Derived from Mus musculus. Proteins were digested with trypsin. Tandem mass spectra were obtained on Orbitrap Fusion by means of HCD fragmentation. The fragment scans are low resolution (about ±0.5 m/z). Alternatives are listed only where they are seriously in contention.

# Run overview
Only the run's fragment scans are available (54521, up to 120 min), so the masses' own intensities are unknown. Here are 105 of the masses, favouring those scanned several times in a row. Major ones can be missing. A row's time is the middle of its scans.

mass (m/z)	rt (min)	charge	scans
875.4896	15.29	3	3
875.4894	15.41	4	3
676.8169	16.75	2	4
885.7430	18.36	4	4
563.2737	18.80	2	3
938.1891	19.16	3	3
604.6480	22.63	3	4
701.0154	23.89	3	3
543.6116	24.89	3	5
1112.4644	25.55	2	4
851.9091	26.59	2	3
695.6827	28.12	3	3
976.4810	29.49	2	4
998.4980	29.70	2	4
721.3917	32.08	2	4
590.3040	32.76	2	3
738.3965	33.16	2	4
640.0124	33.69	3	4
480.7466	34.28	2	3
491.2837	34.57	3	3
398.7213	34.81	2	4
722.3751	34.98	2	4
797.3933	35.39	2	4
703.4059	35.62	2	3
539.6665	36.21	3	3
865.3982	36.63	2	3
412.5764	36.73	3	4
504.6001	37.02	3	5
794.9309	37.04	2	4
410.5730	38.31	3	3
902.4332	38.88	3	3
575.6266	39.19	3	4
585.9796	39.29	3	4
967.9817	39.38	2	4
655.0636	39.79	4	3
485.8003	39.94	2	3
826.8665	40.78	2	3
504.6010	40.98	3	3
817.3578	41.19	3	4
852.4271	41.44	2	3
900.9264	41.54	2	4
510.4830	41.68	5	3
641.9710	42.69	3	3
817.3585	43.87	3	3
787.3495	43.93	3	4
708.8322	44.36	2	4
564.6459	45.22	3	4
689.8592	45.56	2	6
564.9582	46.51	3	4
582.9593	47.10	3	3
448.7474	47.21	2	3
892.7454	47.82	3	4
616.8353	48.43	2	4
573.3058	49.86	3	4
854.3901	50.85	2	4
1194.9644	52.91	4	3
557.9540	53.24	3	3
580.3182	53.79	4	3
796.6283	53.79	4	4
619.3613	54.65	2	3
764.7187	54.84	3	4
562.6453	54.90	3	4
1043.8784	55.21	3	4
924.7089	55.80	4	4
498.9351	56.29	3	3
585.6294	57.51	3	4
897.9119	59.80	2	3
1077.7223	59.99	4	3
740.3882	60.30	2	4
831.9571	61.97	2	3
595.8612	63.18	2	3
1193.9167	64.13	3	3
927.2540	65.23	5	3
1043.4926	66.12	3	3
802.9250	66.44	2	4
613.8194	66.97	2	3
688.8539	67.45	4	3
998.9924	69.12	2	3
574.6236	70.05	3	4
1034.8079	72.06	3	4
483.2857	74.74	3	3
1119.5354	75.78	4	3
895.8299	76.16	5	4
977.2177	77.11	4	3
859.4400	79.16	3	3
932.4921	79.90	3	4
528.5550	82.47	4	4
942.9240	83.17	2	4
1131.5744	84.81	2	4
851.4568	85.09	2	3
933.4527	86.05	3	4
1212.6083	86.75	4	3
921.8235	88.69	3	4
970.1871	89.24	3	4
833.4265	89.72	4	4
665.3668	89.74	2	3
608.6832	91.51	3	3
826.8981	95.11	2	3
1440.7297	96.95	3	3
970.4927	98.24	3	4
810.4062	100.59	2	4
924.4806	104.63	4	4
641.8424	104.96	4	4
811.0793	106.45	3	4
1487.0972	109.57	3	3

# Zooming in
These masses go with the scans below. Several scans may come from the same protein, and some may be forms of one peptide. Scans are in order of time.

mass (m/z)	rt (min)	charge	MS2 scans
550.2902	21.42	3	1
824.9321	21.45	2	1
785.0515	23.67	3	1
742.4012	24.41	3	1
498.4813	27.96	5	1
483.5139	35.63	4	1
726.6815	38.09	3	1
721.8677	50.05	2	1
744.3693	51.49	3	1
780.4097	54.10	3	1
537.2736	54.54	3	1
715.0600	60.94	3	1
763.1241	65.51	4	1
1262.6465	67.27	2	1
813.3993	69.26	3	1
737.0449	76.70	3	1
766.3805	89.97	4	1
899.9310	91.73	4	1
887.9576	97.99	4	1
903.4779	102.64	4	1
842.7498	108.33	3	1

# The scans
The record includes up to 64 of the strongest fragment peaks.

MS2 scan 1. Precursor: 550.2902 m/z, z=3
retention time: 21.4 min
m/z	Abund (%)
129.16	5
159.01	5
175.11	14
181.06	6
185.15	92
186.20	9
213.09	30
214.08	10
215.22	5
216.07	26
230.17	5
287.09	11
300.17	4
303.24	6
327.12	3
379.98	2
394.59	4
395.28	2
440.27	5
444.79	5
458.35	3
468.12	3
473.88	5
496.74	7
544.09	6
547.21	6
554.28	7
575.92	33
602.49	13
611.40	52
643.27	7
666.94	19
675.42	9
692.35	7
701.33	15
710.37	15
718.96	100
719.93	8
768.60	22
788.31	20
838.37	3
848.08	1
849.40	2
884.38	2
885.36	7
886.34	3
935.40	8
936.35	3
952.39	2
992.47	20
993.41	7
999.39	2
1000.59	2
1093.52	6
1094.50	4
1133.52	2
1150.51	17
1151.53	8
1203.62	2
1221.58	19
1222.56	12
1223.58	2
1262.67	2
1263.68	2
Suggested sequence: LVSQAGTGFSFNHKR
Estimated probability: 0.99
Annotation:
175.11	y1
303.24	y2
440.27	y3
554.28	y4
701.33	y5
788.31	y6
935.40	y7
468.12	y7(2+)
992.47	y8
496.74	y8(2+)
1093.52	y9
547.21	y9(2+)
1150.51	y10
575.92	y10(2+)
1221.58	y11
611.40	y11(2+)
675.42	y12(2+)
718.96	y13(2+)
768.60	y14(2+)
213.09	b2
300.17	b3
1133.52	y10-NH3
602.49	y11-H2O(2+)
185.15	a2
936.35	y7 isotope
993.41	y8 isotope
1094.50	y9 isotope
1151.53	y10 isotope
1222.56	y11 isotope

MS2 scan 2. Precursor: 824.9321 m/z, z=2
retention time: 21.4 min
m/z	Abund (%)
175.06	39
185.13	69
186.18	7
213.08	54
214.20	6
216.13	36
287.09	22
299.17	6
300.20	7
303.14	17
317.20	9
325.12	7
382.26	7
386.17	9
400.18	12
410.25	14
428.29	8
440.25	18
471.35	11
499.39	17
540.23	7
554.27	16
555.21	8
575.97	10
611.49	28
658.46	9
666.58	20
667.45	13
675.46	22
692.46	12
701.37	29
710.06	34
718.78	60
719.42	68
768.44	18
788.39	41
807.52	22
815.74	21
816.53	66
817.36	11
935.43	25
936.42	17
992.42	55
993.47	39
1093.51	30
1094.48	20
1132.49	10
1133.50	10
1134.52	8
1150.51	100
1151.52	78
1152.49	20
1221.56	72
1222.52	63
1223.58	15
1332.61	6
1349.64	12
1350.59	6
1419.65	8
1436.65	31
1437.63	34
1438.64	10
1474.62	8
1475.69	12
The same neutral mass as scan 1, in a different charge state and at about the same time. The peaks in common include that scan's y9, y10, y10(2+), y11, y11(2+), y12(2+), y13(2+) and y14(2+).
Suggested sequence: LVSQAGTGFSFNHKR
Estimated probability: 0.99
Annotation:
175.06	y1
303.14	y2
440.25	y3
554.27	y4
701.37	y5
788.39	y6
935.43	y7
992.42	y8
1093.51	y9
1150.51	y10
575.97	y10(2+)
1221.56	y11
611.49	y11(2+)
1349.64	y12
675.46	y12(2+)
1436.65	y13
718.78	y13(2+)
768.44	y14(2+)
213.08	b2
300.20	b3
428.29	b4
499.39	b5
1474.62	b14
1132.49	y10-H2O
1332.61	y12-NH3
1419.65	y13-NH3
410.25	b4-H2O
185.13	a2
400.18	a4
815.74	precursor-H2O(2+)
555.21	y4 isotope
936.42	y7 isotope
993.47	y8 isotope
1094.48	y9 isotope
1151.52	y10 isotope
1222.52	y11 isotope
1350.59	y12 isotope
1437.63	y13 isotope

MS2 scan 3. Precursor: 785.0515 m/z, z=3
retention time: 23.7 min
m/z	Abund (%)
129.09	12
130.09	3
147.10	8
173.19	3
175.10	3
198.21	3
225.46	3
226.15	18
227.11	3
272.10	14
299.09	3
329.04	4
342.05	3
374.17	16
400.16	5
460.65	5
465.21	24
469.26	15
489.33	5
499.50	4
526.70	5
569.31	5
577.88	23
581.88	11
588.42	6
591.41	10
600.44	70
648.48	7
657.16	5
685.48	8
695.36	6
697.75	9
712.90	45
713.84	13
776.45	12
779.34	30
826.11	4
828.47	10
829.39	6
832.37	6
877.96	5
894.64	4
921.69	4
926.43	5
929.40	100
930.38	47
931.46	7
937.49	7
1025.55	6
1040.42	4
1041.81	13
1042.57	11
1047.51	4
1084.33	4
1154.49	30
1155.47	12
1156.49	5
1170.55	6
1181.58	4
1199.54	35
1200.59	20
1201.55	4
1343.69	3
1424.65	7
Suggested sequence: FDHLRKEASDPQPEDVDGGLK
Estimated probability: 0.99
Annotation:
147.10	y1
374.17	y4
489.33	y5
588.42	y6
832.37	y8
929.40	y9
465.21	y9(2+)
1154.49	y11
577.88	y11(2+)
697.75	y19(3+)
400.16	b3
926.43	b7
1199.54	b10
600.44	b10(2+)
1424.65	b12
712.90	b12(2+)
826.11	b14(2+)
1047.51	b19(2+)
129.09	y1-H2O
299.09	y3-H2O
1040.42	y10-NH3
1181.58	b10-H2O
591.41	b10-H2O(2+)
930.38	y9 isotope
1155.47	y11 isotope
1200.59	b10 isotope

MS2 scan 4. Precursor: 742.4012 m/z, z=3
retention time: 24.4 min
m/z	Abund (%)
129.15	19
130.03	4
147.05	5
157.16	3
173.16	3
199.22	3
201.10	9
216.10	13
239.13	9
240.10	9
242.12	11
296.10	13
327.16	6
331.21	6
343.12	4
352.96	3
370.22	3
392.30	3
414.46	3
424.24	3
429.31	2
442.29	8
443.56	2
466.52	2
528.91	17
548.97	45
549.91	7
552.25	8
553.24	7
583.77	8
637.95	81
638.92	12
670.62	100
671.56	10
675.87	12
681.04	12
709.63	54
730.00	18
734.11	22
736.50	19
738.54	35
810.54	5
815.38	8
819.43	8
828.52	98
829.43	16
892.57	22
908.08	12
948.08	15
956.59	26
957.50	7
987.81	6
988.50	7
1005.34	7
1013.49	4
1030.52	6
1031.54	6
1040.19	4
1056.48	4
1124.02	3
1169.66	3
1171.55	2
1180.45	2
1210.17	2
Suggested sequence: VTLQKPGESGGDGLRPQIASSK
Estimated probability: 0.90
Annotation:
147.05	y1
392.30	y4
1056.48	y10
528.91	y10(2+)
1171.55	y11
828.52	y17(2+)
892.57	y18(2+)
956.59	y19(2+)
637.95	y19(3+)
675.87	y20(3+)
709.63	y21(3+)
201.10	b2
442.29	b4
1169.66	b12
670.62	b14(2+)
1040.19	b21(2+)
129.15	y1-H2O
216.10	y2-H2O
819.43	y17-H2O(2+)
296.10	b3-H2O
424.24	b4-H2O
552.25	b5-H2O
173.16	a2
736.50	precursor-H2O(3+)

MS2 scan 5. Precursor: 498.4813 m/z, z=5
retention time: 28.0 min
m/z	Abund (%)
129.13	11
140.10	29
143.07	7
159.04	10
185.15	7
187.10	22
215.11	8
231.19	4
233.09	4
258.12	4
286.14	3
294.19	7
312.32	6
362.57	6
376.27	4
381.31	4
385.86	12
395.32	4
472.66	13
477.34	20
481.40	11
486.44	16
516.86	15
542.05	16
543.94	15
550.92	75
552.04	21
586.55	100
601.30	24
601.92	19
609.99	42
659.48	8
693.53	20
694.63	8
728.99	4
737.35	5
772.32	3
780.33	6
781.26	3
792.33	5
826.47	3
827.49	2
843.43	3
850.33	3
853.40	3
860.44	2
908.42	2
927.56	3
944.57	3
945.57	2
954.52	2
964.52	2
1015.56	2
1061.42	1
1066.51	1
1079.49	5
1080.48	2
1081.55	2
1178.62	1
Suggested sequence: unassigned

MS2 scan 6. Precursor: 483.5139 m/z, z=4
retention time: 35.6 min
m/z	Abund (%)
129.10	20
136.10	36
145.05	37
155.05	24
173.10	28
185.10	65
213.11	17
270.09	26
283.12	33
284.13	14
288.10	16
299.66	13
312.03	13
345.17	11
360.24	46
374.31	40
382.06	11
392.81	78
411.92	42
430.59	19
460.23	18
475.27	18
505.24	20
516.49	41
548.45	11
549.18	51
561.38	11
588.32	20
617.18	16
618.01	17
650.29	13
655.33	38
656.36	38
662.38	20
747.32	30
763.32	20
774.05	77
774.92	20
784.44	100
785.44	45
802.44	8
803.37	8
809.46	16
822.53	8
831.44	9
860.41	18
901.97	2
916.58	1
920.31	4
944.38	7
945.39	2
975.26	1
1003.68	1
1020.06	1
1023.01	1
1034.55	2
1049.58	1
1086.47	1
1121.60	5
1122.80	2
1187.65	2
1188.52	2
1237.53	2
Suggested sequence: ATDPPSLQSHIPVLDKGR
Estimated probability: 0.99
Annotation:
360.24	y3
475.27	y4
588.32	y5
784.44	y7
392.81	y7(2+)
1121.60	y10
561.38	y10(2+)
774.05	y14(2+)
516.49	y14(3+)
822.53	y15(2+)
173.10	b2
288.10	b3
155.05	b2-H2O
270.09	b3-H2O
145.05	a2
785.44	y7 isotope

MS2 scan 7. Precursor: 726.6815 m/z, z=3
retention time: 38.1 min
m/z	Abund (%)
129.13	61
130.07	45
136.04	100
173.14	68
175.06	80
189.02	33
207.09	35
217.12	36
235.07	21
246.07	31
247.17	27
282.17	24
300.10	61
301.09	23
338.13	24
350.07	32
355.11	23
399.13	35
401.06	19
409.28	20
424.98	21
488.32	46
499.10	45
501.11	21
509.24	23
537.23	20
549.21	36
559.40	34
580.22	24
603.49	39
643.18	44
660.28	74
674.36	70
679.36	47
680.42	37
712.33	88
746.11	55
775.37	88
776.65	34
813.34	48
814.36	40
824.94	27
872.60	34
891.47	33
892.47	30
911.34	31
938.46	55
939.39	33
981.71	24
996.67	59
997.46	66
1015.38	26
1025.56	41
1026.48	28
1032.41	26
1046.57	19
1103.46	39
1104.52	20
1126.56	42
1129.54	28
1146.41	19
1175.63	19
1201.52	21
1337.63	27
Suggested sequence: DTTVISHSPNTSYDTALEAR
Estimated probability: 0.99
Annotation:
175.06	y1
246.07	y2
488.32	y4
559.40	y5
660.28	y6
775.37	y7
1025.56	y9
1126.56	y10
1337.63	y12
824.94	y15(2+)
981.71	y18(2+)
1032.41	y19(2+)
217.12	b2
300.10	b3-H2O
189.02	a2
938.46	y8 or b9
136.04	imm Y
1026.48	y9 isotope

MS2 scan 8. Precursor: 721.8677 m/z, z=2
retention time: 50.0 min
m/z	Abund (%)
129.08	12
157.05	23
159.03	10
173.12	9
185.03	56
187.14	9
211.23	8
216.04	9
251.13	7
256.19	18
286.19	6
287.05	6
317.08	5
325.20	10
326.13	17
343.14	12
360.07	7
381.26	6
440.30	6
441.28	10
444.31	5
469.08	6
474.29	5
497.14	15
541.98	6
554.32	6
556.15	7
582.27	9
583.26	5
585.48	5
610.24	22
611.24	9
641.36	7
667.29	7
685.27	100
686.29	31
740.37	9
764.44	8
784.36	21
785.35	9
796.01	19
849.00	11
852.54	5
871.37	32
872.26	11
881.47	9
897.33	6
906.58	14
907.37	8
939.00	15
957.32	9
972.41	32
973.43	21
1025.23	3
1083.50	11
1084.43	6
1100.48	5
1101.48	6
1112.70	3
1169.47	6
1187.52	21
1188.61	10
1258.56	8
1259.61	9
Suggested sequence: LAASQTSVPFDHLG
Estimated probability: 0.99
Annotation:
326.13	y3
441.28	y4
685.27	y6
784.36	y7
871.37	y8
972.41	y9
1187.52	y11
1258.56	y12
185.03	b2
256.19	b3
343.14	b4
667.29	y6-H2O
1083.50	y10-NH3
1169.47	y11-H2O
325.20	b4-H2O
554.32	b6-H2O
641.36	b7-H2O
740.37	b8-H2O
157.05	a2
686.29	y6 isotope
785.35	y7 isotope
872.26	y8 isotope
973.43	y9 isotope
1084.43	y10-NH3 isotope
1188.61	y11 isotope

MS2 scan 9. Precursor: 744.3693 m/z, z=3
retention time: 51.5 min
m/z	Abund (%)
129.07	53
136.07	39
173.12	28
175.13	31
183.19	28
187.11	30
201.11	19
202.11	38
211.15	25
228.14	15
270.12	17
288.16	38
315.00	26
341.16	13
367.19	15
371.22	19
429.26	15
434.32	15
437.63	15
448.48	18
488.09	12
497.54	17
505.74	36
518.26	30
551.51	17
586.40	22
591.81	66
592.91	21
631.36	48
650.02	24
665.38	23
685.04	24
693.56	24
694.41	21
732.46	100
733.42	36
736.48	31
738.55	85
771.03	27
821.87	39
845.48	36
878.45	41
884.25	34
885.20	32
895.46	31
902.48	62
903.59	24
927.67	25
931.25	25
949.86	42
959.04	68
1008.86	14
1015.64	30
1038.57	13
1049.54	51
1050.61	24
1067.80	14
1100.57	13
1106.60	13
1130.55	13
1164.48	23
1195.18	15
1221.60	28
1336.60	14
Suggested sequence: NSLKEAN[Deamidated]HDGDFGITLTELR
Estimated probability: 0.90
Annotation:
175.13	y1
288.16	y2
518.26	y4
631.36	y5
732.46	y6
845.48	y7
902.48	y8
1049.54	y9
1221.60	y11
1336.60	y12
959.04	y17(2+)
1015.64	y18(2+)
202.11	b2
315.00	b3
448.48	b8(2+)
505.74	b9(2+)
591.81	b11(2+)
665.38	b12(2+)
270.12	y2-H2O
1164.48	b11-H2O or y10
738.55	precursor-H2O(3+)
733.42	y6 isotope
903.59	y8 isotope
1050.61	y9 isotope

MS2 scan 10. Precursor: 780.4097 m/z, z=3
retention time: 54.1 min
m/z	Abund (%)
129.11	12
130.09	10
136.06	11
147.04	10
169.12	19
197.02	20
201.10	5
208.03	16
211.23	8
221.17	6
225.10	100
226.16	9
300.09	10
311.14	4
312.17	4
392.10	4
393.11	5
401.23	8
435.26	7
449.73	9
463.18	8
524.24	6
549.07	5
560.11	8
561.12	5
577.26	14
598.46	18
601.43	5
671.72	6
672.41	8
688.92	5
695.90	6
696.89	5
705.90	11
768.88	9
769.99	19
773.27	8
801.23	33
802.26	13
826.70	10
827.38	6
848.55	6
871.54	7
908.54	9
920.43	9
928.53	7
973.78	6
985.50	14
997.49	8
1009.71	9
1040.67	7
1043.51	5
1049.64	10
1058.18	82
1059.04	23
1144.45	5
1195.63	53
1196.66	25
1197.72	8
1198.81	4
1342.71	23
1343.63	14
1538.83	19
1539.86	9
Suggested sequence: SHPAMYNPVFPINNRPIMIK
Estimated probability: 0.99
Annotation:
147.04	y1
601.43	y5
871.54	y7
985.50	y8
1195.63	y10
598.46	y10(2+)
1342.71	y11
671.72	y11(2+)
1538.83	y13
769.99	y13(2+)
826.70	y14(2+)
908.54	y15(2+)
1009.71	y17(2+)
1058.18	y18(2+)
705.90	y18(3+)
225.10	b2
393.11	b4
524.24	b5
801.23	b7
401.23	b7(2+)
449.73	b8(2+)
997.49	b9
1144.45	b10
1040.67	b18(2+)
129.11	y1-H2O
208.03	b2-NH3
773.27	a7
197.02	a2 or b4(2+)
136.06	imm Y
802.26	b7 isotope
1196.66	y10 isotope
1343.63	y11 isotope
1539.86	y13 isotope

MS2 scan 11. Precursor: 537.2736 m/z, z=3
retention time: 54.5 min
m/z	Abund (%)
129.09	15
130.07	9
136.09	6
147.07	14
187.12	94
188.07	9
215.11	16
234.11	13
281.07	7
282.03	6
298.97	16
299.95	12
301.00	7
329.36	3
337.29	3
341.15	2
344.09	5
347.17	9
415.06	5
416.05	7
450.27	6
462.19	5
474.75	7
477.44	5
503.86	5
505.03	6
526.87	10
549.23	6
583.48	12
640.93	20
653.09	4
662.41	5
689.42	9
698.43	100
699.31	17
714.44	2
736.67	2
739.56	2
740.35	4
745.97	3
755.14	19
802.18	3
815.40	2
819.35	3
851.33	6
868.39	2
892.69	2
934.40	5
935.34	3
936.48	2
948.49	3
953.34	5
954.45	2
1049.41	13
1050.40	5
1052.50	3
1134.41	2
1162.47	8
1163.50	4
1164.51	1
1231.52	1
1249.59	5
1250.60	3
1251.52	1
Suggested sequence: TLDDIVGRYDDLSK
Estimated probability: 0.99
Annotation:
147.07	y1
234.11	y2
347.17	y3
462.19	y4
740.35	y6
953.34	y8
477.44	y8(2+)
1052.50	y9
526.87	y9(2+)
583.48	y10(2+)
640.93	y11(2+)
698.43	y12(2+)
755.14	y13(2+)
215.11	b2
714.44	b7
129.09	y1-H2O
187.12	a2
136.09	imm Y
954.45	y8 isotope

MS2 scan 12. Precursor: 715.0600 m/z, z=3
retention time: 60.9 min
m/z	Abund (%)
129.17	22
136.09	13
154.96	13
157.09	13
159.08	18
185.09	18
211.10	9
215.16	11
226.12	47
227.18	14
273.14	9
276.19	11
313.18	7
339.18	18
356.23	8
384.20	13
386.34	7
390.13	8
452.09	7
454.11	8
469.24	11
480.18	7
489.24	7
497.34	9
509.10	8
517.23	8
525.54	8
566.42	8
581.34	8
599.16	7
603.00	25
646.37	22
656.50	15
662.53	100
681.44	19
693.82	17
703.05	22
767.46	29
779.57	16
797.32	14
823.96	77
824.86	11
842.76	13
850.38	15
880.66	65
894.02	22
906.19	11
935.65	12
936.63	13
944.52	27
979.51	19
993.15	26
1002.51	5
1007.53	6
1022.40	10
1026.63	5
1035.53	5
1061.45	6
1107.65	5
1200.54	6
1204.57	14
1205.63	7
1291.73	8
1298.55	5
Suggested sequence: TGPQLLELSPKEGIYIQEK
Estimated probability: 0.99
Annotation:
276.19	y2
517.23	y4
850.38	y7
979.51	y8
1107.65	y9
1204.57	y10
603.00	y10(2+)
1291.73	y11
646.37	y11(2+)
703.05	y12(2+)
767.46	y13(2+)
823.96	y14(2+)
880.66	y15(2+)
944.52	y16(2+)
993.15	y17(2+)
662.53	y17(3+)
681.44	y18(3+)
159.08	b2
384.20	b4
497.34	b5
386.34	y3-H2O
935.65	y16-H2O(2+)
480.18	b5-NH3
356.23	a4
469.24	a5 or y12(3+)
136.09	imm Y
1205.63	y10 isotope

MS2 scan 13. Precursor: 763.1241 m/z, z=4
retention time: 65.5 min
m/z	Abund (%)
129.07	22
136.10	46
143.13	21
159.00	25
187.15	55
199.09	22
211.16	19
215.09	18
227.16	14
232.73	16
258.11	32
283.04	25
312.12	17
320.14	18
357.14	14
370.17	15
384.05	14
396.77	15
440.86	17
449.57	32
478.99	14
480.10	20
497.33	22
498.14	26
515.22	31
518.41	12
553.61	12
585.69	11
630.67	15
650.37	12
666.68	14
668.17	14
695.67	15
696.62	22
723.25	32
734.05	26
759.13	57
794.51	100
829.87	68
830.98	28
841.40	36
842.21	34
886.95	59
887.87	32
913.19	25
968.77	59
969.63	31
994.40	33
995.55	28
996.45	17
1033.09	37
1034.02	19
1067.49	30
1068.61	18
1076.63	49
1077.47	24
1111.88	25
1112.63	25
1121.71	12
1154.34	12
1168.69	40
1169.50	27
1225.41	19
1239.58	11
Suggested sequence: QGNSQPTNASEYNAAALMELLREKEER
Estimated probability: 0.99
Annotation:
794.51	y13(2+)
829.87	y14(2+)
886.95	y15(2+)
968.77	y16(2+)
1033.09	y17(2+)
1076.63	y18(2+)
1111.88	y19(2+)
515.22	b5
696.62	b13(2+)
283.04	b3-NH3
370.17	b4-NH3
498.14	b5-NH3
136.10	imm Y

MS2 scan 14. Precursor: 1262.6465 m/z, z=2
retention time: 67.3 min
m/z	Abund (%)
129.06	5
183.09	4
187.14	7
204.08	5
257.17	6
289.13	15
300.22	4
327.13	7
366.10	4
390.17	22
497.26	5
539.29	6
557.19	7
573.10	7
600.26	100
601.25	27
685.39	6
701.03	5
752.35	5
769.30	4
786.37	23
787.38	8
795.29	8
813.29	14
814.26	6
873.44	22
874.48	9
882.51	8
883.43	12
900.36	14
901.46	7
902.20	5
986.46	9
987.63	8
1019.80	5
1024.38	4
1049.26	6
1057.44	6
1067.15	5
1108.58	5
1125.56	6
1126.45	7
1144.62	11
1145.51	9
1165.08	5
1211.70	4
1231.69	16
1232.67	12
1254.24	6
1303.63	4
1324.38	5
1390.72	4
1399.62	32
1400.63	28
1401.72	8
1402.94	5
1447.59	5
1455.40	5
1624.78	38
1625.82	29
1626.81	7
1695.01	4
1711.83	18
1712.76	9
Suggested sequence: IVSAGEQQSPQPASSALSWPITGGR
Estimated probability: 0.99
Annotation:
289.13	y3
390.17	y4
600.26	y6
786.37	y7
873.44	y8
986.46	y9
1057.44	y10
1144.62	y11
1231.69	y12
1399.62	y14
1624.78	y16
1711.83	y17
300.22	b3
557.19	b6
685.39	b7
813.29	b8
900.36	b9
1125.56	b11
769.30	y7-NH3
539.29	b6-H2O
795.29	b8-H2O
882.51	b9-H2O
883.43	b9-NH3
1108.58	b11-NH3
601.25	y6 isotope
787.38	y7 isotope
814.26	b8 isotope
874.48	y8 isotope
901.46	b9 isotope
1145.51	y11 isotope
1232.67	y12 isotope
1400.63	y14 isotope
1625.82	y16 isotope
1712.76	y17 isotope

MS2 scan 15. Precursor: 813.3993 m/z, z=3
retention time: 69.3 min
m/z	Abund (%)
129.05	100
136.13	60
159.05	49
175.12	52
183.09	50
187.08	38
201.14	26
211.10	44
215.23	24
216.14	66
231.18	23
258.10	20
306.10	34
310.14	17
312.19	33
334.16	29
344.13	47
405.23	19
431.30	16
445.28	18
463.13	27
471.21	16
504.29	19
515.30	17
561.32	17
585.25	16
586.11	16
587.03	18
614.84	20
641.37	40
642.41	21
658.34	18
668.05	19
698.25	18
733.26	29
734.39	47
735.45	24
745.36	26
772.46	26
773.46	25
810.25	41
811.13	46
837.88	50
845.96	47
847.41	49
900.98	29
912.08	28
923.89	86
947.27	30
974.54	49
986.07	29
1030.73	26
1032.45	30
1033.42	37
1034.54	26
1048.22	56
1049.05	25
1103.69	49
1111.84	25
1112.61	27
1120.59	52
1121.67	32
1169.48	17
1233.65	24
Suggested sequence: SQQFEQAADAELSWITETQKK
Estimated probability: 0.99
Annotation:
504.29	y4
734.39	y6
847.41	y7
1033.42	y8
1120.59	y9
1233.65	y10
810.25	y14(2+)
845.96	y15(2+)
974.54	y17(2+)
1048.22	y18(2+)
1111.84	y19(2+)
216.14	b2
344.13	b3
129.05	y1-H2O
258.10	y2-NH3
900.98	y16-H2O(2+)
159.05	imm W
735.45	y6 isotope
1034.54	y8 isotope
1121.67	y9 isotope

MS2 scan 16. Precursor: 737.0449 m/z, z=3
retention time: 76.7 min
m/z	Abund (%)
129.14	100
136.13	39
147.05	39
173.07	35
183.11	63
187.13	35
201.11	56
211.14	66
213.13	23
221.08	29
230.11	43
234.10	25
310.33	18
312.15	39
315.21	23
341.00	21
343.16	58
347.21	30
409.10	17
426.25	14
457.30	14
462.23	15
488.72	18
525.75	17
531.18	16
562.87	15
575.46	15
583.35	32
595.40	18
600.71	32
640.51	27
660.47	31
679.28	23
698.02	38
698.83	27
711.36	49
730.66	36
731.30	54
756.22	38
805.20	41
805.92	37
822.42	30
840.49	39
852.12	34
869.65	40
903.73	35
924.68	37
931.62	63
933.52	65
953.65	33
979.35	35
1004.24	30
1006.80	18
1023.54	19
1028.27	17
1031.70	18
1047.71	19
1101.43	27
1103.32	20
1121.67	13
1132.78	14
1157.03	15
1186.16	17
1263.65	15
Suggested sequence: NDIQKTLDDIVGRYDDLSK with an M+1 precursor
Estimated probability: 0.99
Annotation:
147.05	y1
234.10	y2
347.21	y3
462.23	y4
953.65	y8
583.35	y10(2+)
805.20	y14(2+)
869.65	y15(2+)
933.52	y16(2+)
660.47	y17(3+)
1047.71	y18(2+)
230.11	b2
343.16	b3
931.62	b16(2+)
1031.70	b18(2+)
129.14	y1-H2O
1263.65	y11-NH3
213.13	b2-NH3
315.21	a3
730.66	precursor-H2O(3+)
136.13	imm Y

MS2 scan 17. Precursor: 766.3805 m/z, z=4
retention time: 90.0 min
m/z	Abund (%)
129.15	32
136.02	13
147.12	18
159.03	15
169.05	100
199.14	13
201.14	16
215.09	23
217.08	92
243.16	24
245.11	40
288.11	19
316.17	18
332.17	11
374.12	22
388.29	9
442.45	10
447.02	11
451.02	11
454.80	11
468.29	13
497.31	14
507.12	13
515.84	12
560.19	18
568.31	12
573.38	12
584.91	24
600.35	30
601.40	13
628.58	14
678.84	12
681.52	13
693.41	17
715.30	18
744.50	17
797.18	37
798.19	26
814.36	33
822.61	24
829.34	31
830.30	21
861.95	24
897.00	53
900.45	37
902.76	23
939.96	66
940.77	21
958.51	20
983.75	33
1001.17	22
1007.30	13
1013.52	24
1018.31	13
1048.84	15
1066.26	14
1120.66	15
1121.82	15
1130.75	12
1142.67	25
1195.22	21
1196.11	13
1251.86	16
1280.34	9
Suggested sequence: LMEWLEESEKSLDSELEIANDPDKIK with an M+1 precursor
Estimated probability: 0.99
Annotation:
147.12	y1
388.29	y3
600.35	y5
715.30	y6
829.34	y7
900.45	y8
1013.52	y9
1142.67	y10
1066.26	y19(2+)
1130.75	y20(2+)
1195.22	y21(2+)
797.18	y21(3+)
1251.86	y22(2+)
897.00	y23(3+)
939.96	y24(3+)
983.75	y25(3+)
245.11	b2
374.12	b3
560.19	b4
1018.31	b8
1280.34	b22(2+)
129.15	y1-H2O
243.16	y2-NH3
217.08	a2
159.03	imm W
601.40	y5 isotope
830.30	y7 isotope

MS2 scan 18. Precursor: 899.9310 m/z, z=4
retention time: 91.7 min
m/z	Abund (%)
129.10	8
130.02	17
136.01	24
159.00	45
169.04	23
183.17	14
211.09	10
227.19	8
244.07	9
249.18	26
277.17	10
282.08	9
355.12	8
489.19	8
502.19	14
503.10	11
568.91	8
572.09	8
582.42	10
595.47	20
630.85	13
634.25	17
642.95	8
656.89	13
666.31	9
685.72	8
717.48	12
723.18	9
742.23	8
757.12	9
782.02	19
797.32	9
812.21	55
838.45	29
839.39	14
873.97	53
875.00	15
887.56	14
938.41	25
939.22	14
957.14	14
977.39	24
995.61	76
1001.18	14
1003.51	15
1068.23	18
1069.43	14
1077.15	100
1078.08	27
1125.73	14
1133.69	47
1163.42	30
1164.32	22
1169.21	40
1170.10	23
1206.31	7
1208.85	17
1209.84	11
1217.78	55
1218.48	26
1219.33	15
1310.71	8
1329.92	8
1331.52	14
Suggested sequence: IYNKDPMDWPALYNEALEEDADRVVVNNFR
Estimated probability: 0.99
Annotation:
1003.51	y8
595.47	y10(2+)
717.48	y12(2+)
782.02	y13(2+)
838.45	y14(2+)
873.97	y15(2+)
938.41	y16(2+)
995.61	y17(2+)
1077.15	y18(2+)
1133.69	y19(2+)
1169.21	y20(2+)
1217.78	y21(2+)
812.21	y21(3+)
1310.71	y22(2+)
277.17	b2
634.25	b5
977.39	b8
489.19	b8(2+)
1163.42	b9
582.42	b9(2+)
630.85	b10(2+)
1331.52	b11
666.31	b11(2+)
249.18	a2
502.19	b4-NH3 or y8(2+)
136.01	imm Y
159.00	imm W
1164.32	b9 isotope

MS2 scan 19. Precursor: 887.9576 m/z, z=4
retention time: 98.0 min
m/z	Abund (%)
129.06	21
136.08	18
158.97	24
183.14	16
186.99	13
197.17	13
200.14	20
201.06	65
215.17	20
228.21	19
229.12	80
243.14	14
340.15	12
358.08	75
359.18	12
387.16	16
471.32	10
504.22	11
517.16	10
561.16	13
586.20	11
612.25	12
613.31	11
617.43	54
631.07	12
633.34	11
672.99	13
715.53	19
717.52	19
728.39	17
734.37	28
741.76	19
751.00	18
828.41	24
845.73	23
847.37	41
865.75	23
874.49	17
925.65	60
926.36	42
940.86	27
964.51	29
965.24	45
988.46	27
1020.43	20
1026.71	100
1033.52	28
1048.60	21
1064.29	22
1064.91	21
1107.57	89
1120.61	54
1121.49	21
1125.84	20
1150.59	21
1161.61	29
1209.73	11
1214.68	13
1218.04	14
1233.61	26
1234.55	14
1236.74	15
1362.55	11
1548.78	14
Suggested sequence: VEEIDAAILRSQQFEQAADAELSWITETQKK with an M+1 precursor
Estimated probability: 0.95
Annotation:
504.22	y4
633.34	y5
734.37	y6
847.37	y7
1033.52	y8
1120.61	y9
1233.61	y10
617.43	y10(2+)
1362.55	y11
717.52	y12(2+)
1548.78	y13
741.76	y19(3+)
940.86	y24(3+)
988.46	y26(3+)
1026.71	y27(3+)
1064.29	y28(3+)
1107.57	y29(3+)
229.12	b2
358.08	b3
471.32	b4
586.20	b5
728.39	b7
965.24	b17(2+)
1214.68	b22(2+)
129.06	y1-H2O
340.15	b3-H2O
201.06	a2
865.75	b15(2+) or y22(3+)
158.97	imm W
359.18	b3 isotope
1121.49	y9 isotope
1234.55	y10 isotope

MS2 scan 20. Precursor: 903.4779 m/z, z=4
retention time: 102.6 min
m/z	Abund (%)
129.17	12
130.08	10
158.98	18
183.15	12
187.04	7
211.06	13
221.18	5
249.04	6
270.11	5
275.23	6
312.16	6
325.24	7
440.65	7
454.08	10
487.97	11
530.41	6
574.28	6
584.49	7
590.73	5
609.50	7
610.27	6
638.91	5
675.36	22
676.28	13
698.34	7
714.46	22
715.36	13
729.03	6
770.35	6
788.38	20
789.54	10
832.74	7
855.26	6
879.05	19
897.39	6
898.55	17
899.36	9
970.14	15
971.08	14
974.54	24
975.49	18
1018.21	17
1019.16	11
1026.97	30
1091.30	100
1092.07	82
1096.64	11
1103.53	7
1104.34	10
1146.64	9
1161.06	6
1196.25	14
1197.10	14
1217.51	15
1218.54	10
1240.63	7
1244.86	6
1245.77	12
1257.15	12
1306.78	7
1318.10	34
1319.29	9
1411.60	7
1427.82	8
Suggested sequence: NRQLEGISVVAQEFHETLEPLNEWLTAVEKK with an M+3 precursor
Estimated probability: 0.90
Could also be: NRQLEGISVVAQ[Deamidated]EFHETLEPLNEWLTAVEKK with an M+2 precursor, 0.10
Annotation under the best match:
275.23	y2
574.28	y5
675.36	y6
788.38	y7
974.54	y8
487.97	y8(2+)
1103.53	y9
1217.51	y10
609.50	y10(2+)
1427.82	y12
714.46	y12(2+)
729.03	y18(3+)
698.34	b6
1096.64	b10
584.49	b11(2+)
855.26	b15(2+)
970.14	b17(2+)
1026.97	b18(2+)
1091.30	b19(2+)
1196.25	b21(2+)
1318.10	b23(2+)
879.05	b23(3+)
129.17	y1-H2O
770.35	y7-H2O
158.98	imm W
789.54	y7 isotope
975.49	y8 isotope
1218.54	y10 isotope

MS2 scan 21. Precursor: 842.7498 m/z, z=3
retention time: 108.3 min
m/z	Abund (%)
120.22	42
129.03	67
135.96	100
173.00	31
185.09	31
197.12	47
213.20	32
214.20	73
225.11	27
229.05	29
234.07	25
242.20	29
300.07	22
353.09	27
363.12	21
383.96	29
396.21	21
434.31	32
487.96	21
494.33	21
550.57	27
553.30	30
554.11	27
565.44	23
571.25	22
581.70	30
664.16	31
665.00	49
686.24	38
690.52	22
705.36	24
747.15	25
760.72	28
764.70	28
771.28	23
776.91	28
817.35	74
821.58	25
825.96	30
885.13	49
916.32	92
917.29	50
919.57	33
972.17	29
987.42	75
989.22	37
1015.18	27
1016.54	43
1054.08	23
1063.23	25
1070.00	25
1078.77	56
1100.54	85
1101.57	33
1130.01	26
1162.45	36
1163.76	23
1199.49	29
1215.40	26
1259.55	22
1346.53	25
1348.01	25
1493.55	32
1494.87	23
Suggested sequence: QLQSGQEYVFFVLAVMDHAESK
Estimated probability: 0.99
Annotation:
234.07	y2
363.12	y3
434.31	y4
571.25	y5
686.24	y6
817.35	y7
916.32	y8
987.42	y9
494.33	y9(2+)
1100.54	y10
1346.53	y12
747.15	y13(2+)
1078.77	y19(2+)
242.20	b2
229.05	b4(2+)
771.28	b7
664.16	b11(2+)
129.03	y1-H2O
1070.00	y19-H2O(2+)
225.11	b2-NH3
353.09	b3-NH3
214.20	a2
1199.49	y11 or y21(2+)
120.22	imm F
135.96	imm Y
917.29	y8 isotope
1101.57	y10 isotope

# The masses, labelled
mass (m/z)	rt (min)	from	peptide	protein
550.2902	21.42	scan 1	LVSQAGTGFSFNHKR	Mrpl33
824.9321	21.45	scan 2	LVSQAGTGFSFNHKR	Mrpl33
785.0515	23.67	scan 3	FDHLRKEASDPQPEDVDGGLK	Capza1
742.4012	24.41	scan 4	VTLQKPGESGGDGLRPQIASSK	Med1
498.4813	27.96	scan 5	not assigned	-
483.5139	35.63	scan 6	ATDPPSLQSHIPVLDKGR	Dst
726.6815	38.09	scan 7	DTTVISHSPNTSYDTALEAR	Amot
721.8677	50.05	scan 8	LAASQTSVPFDHLG	Csnk1e
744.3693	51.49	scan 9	NSLKEAN[Deamidated]HDGDFGITLTELR	Atp2b1
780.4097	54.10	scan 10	SHPAMYNPVFPINNRPIMIK	Sema3a
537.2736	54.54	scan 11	TLDDIVGRYDDLSK	Dst
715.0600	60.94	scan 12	TGPQLLELSPKEGIYIQEK	Dst
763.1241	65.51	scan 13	QGNSQPTNASEYNAAALMELLREKEER	Amot
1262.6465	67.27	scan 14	IVSAGEQQSPQPASSALSWPITGGR	Llgl1
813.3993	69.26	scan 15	SQQFEQAADAELSWITETQKK	Dst
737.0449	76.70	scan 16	NDIQKTLDDIVGRYDDLSK with an M+1 precursor	Dst
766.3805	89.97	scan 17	LMEWLEESEKSLDSELEIANDPDKIK with an M+1 precursor	Dst
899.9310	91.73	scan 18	IYNKDPMDWPALYNEALEEDADRVVVNNFR	Magee1
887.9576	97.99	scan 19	VEEIDAAILRSQQFEQAADAELSWITETQKK with an M+1 precursor	Dst
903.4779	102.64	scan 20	NRQLEGISVVAQEFHETLEPLNEWLTAVEKK with an M+3 precursor	Dst
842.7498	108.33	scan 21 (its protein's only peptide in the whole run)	QLQSGQEYVFFVLAVMDHAESK	Ptprd (rests on one peptide)

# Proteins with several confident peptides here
- Scans 6, 11, 12, 15, 16, 17, 19 and 20: 8 peptides of Dystonin (Dst, Q91ZU6). These scans cover residues 4056-4074, 5424-5454, 5642-5672, 5822-5840, 6538-6563 and 6923-6940 of its 7393 residues.
- Scans 7 and 13: 2 peptides of Angiomotin (Amot, Q8VHG2). These scans cover residues 623-649 and 686-705 of its 1126 residues.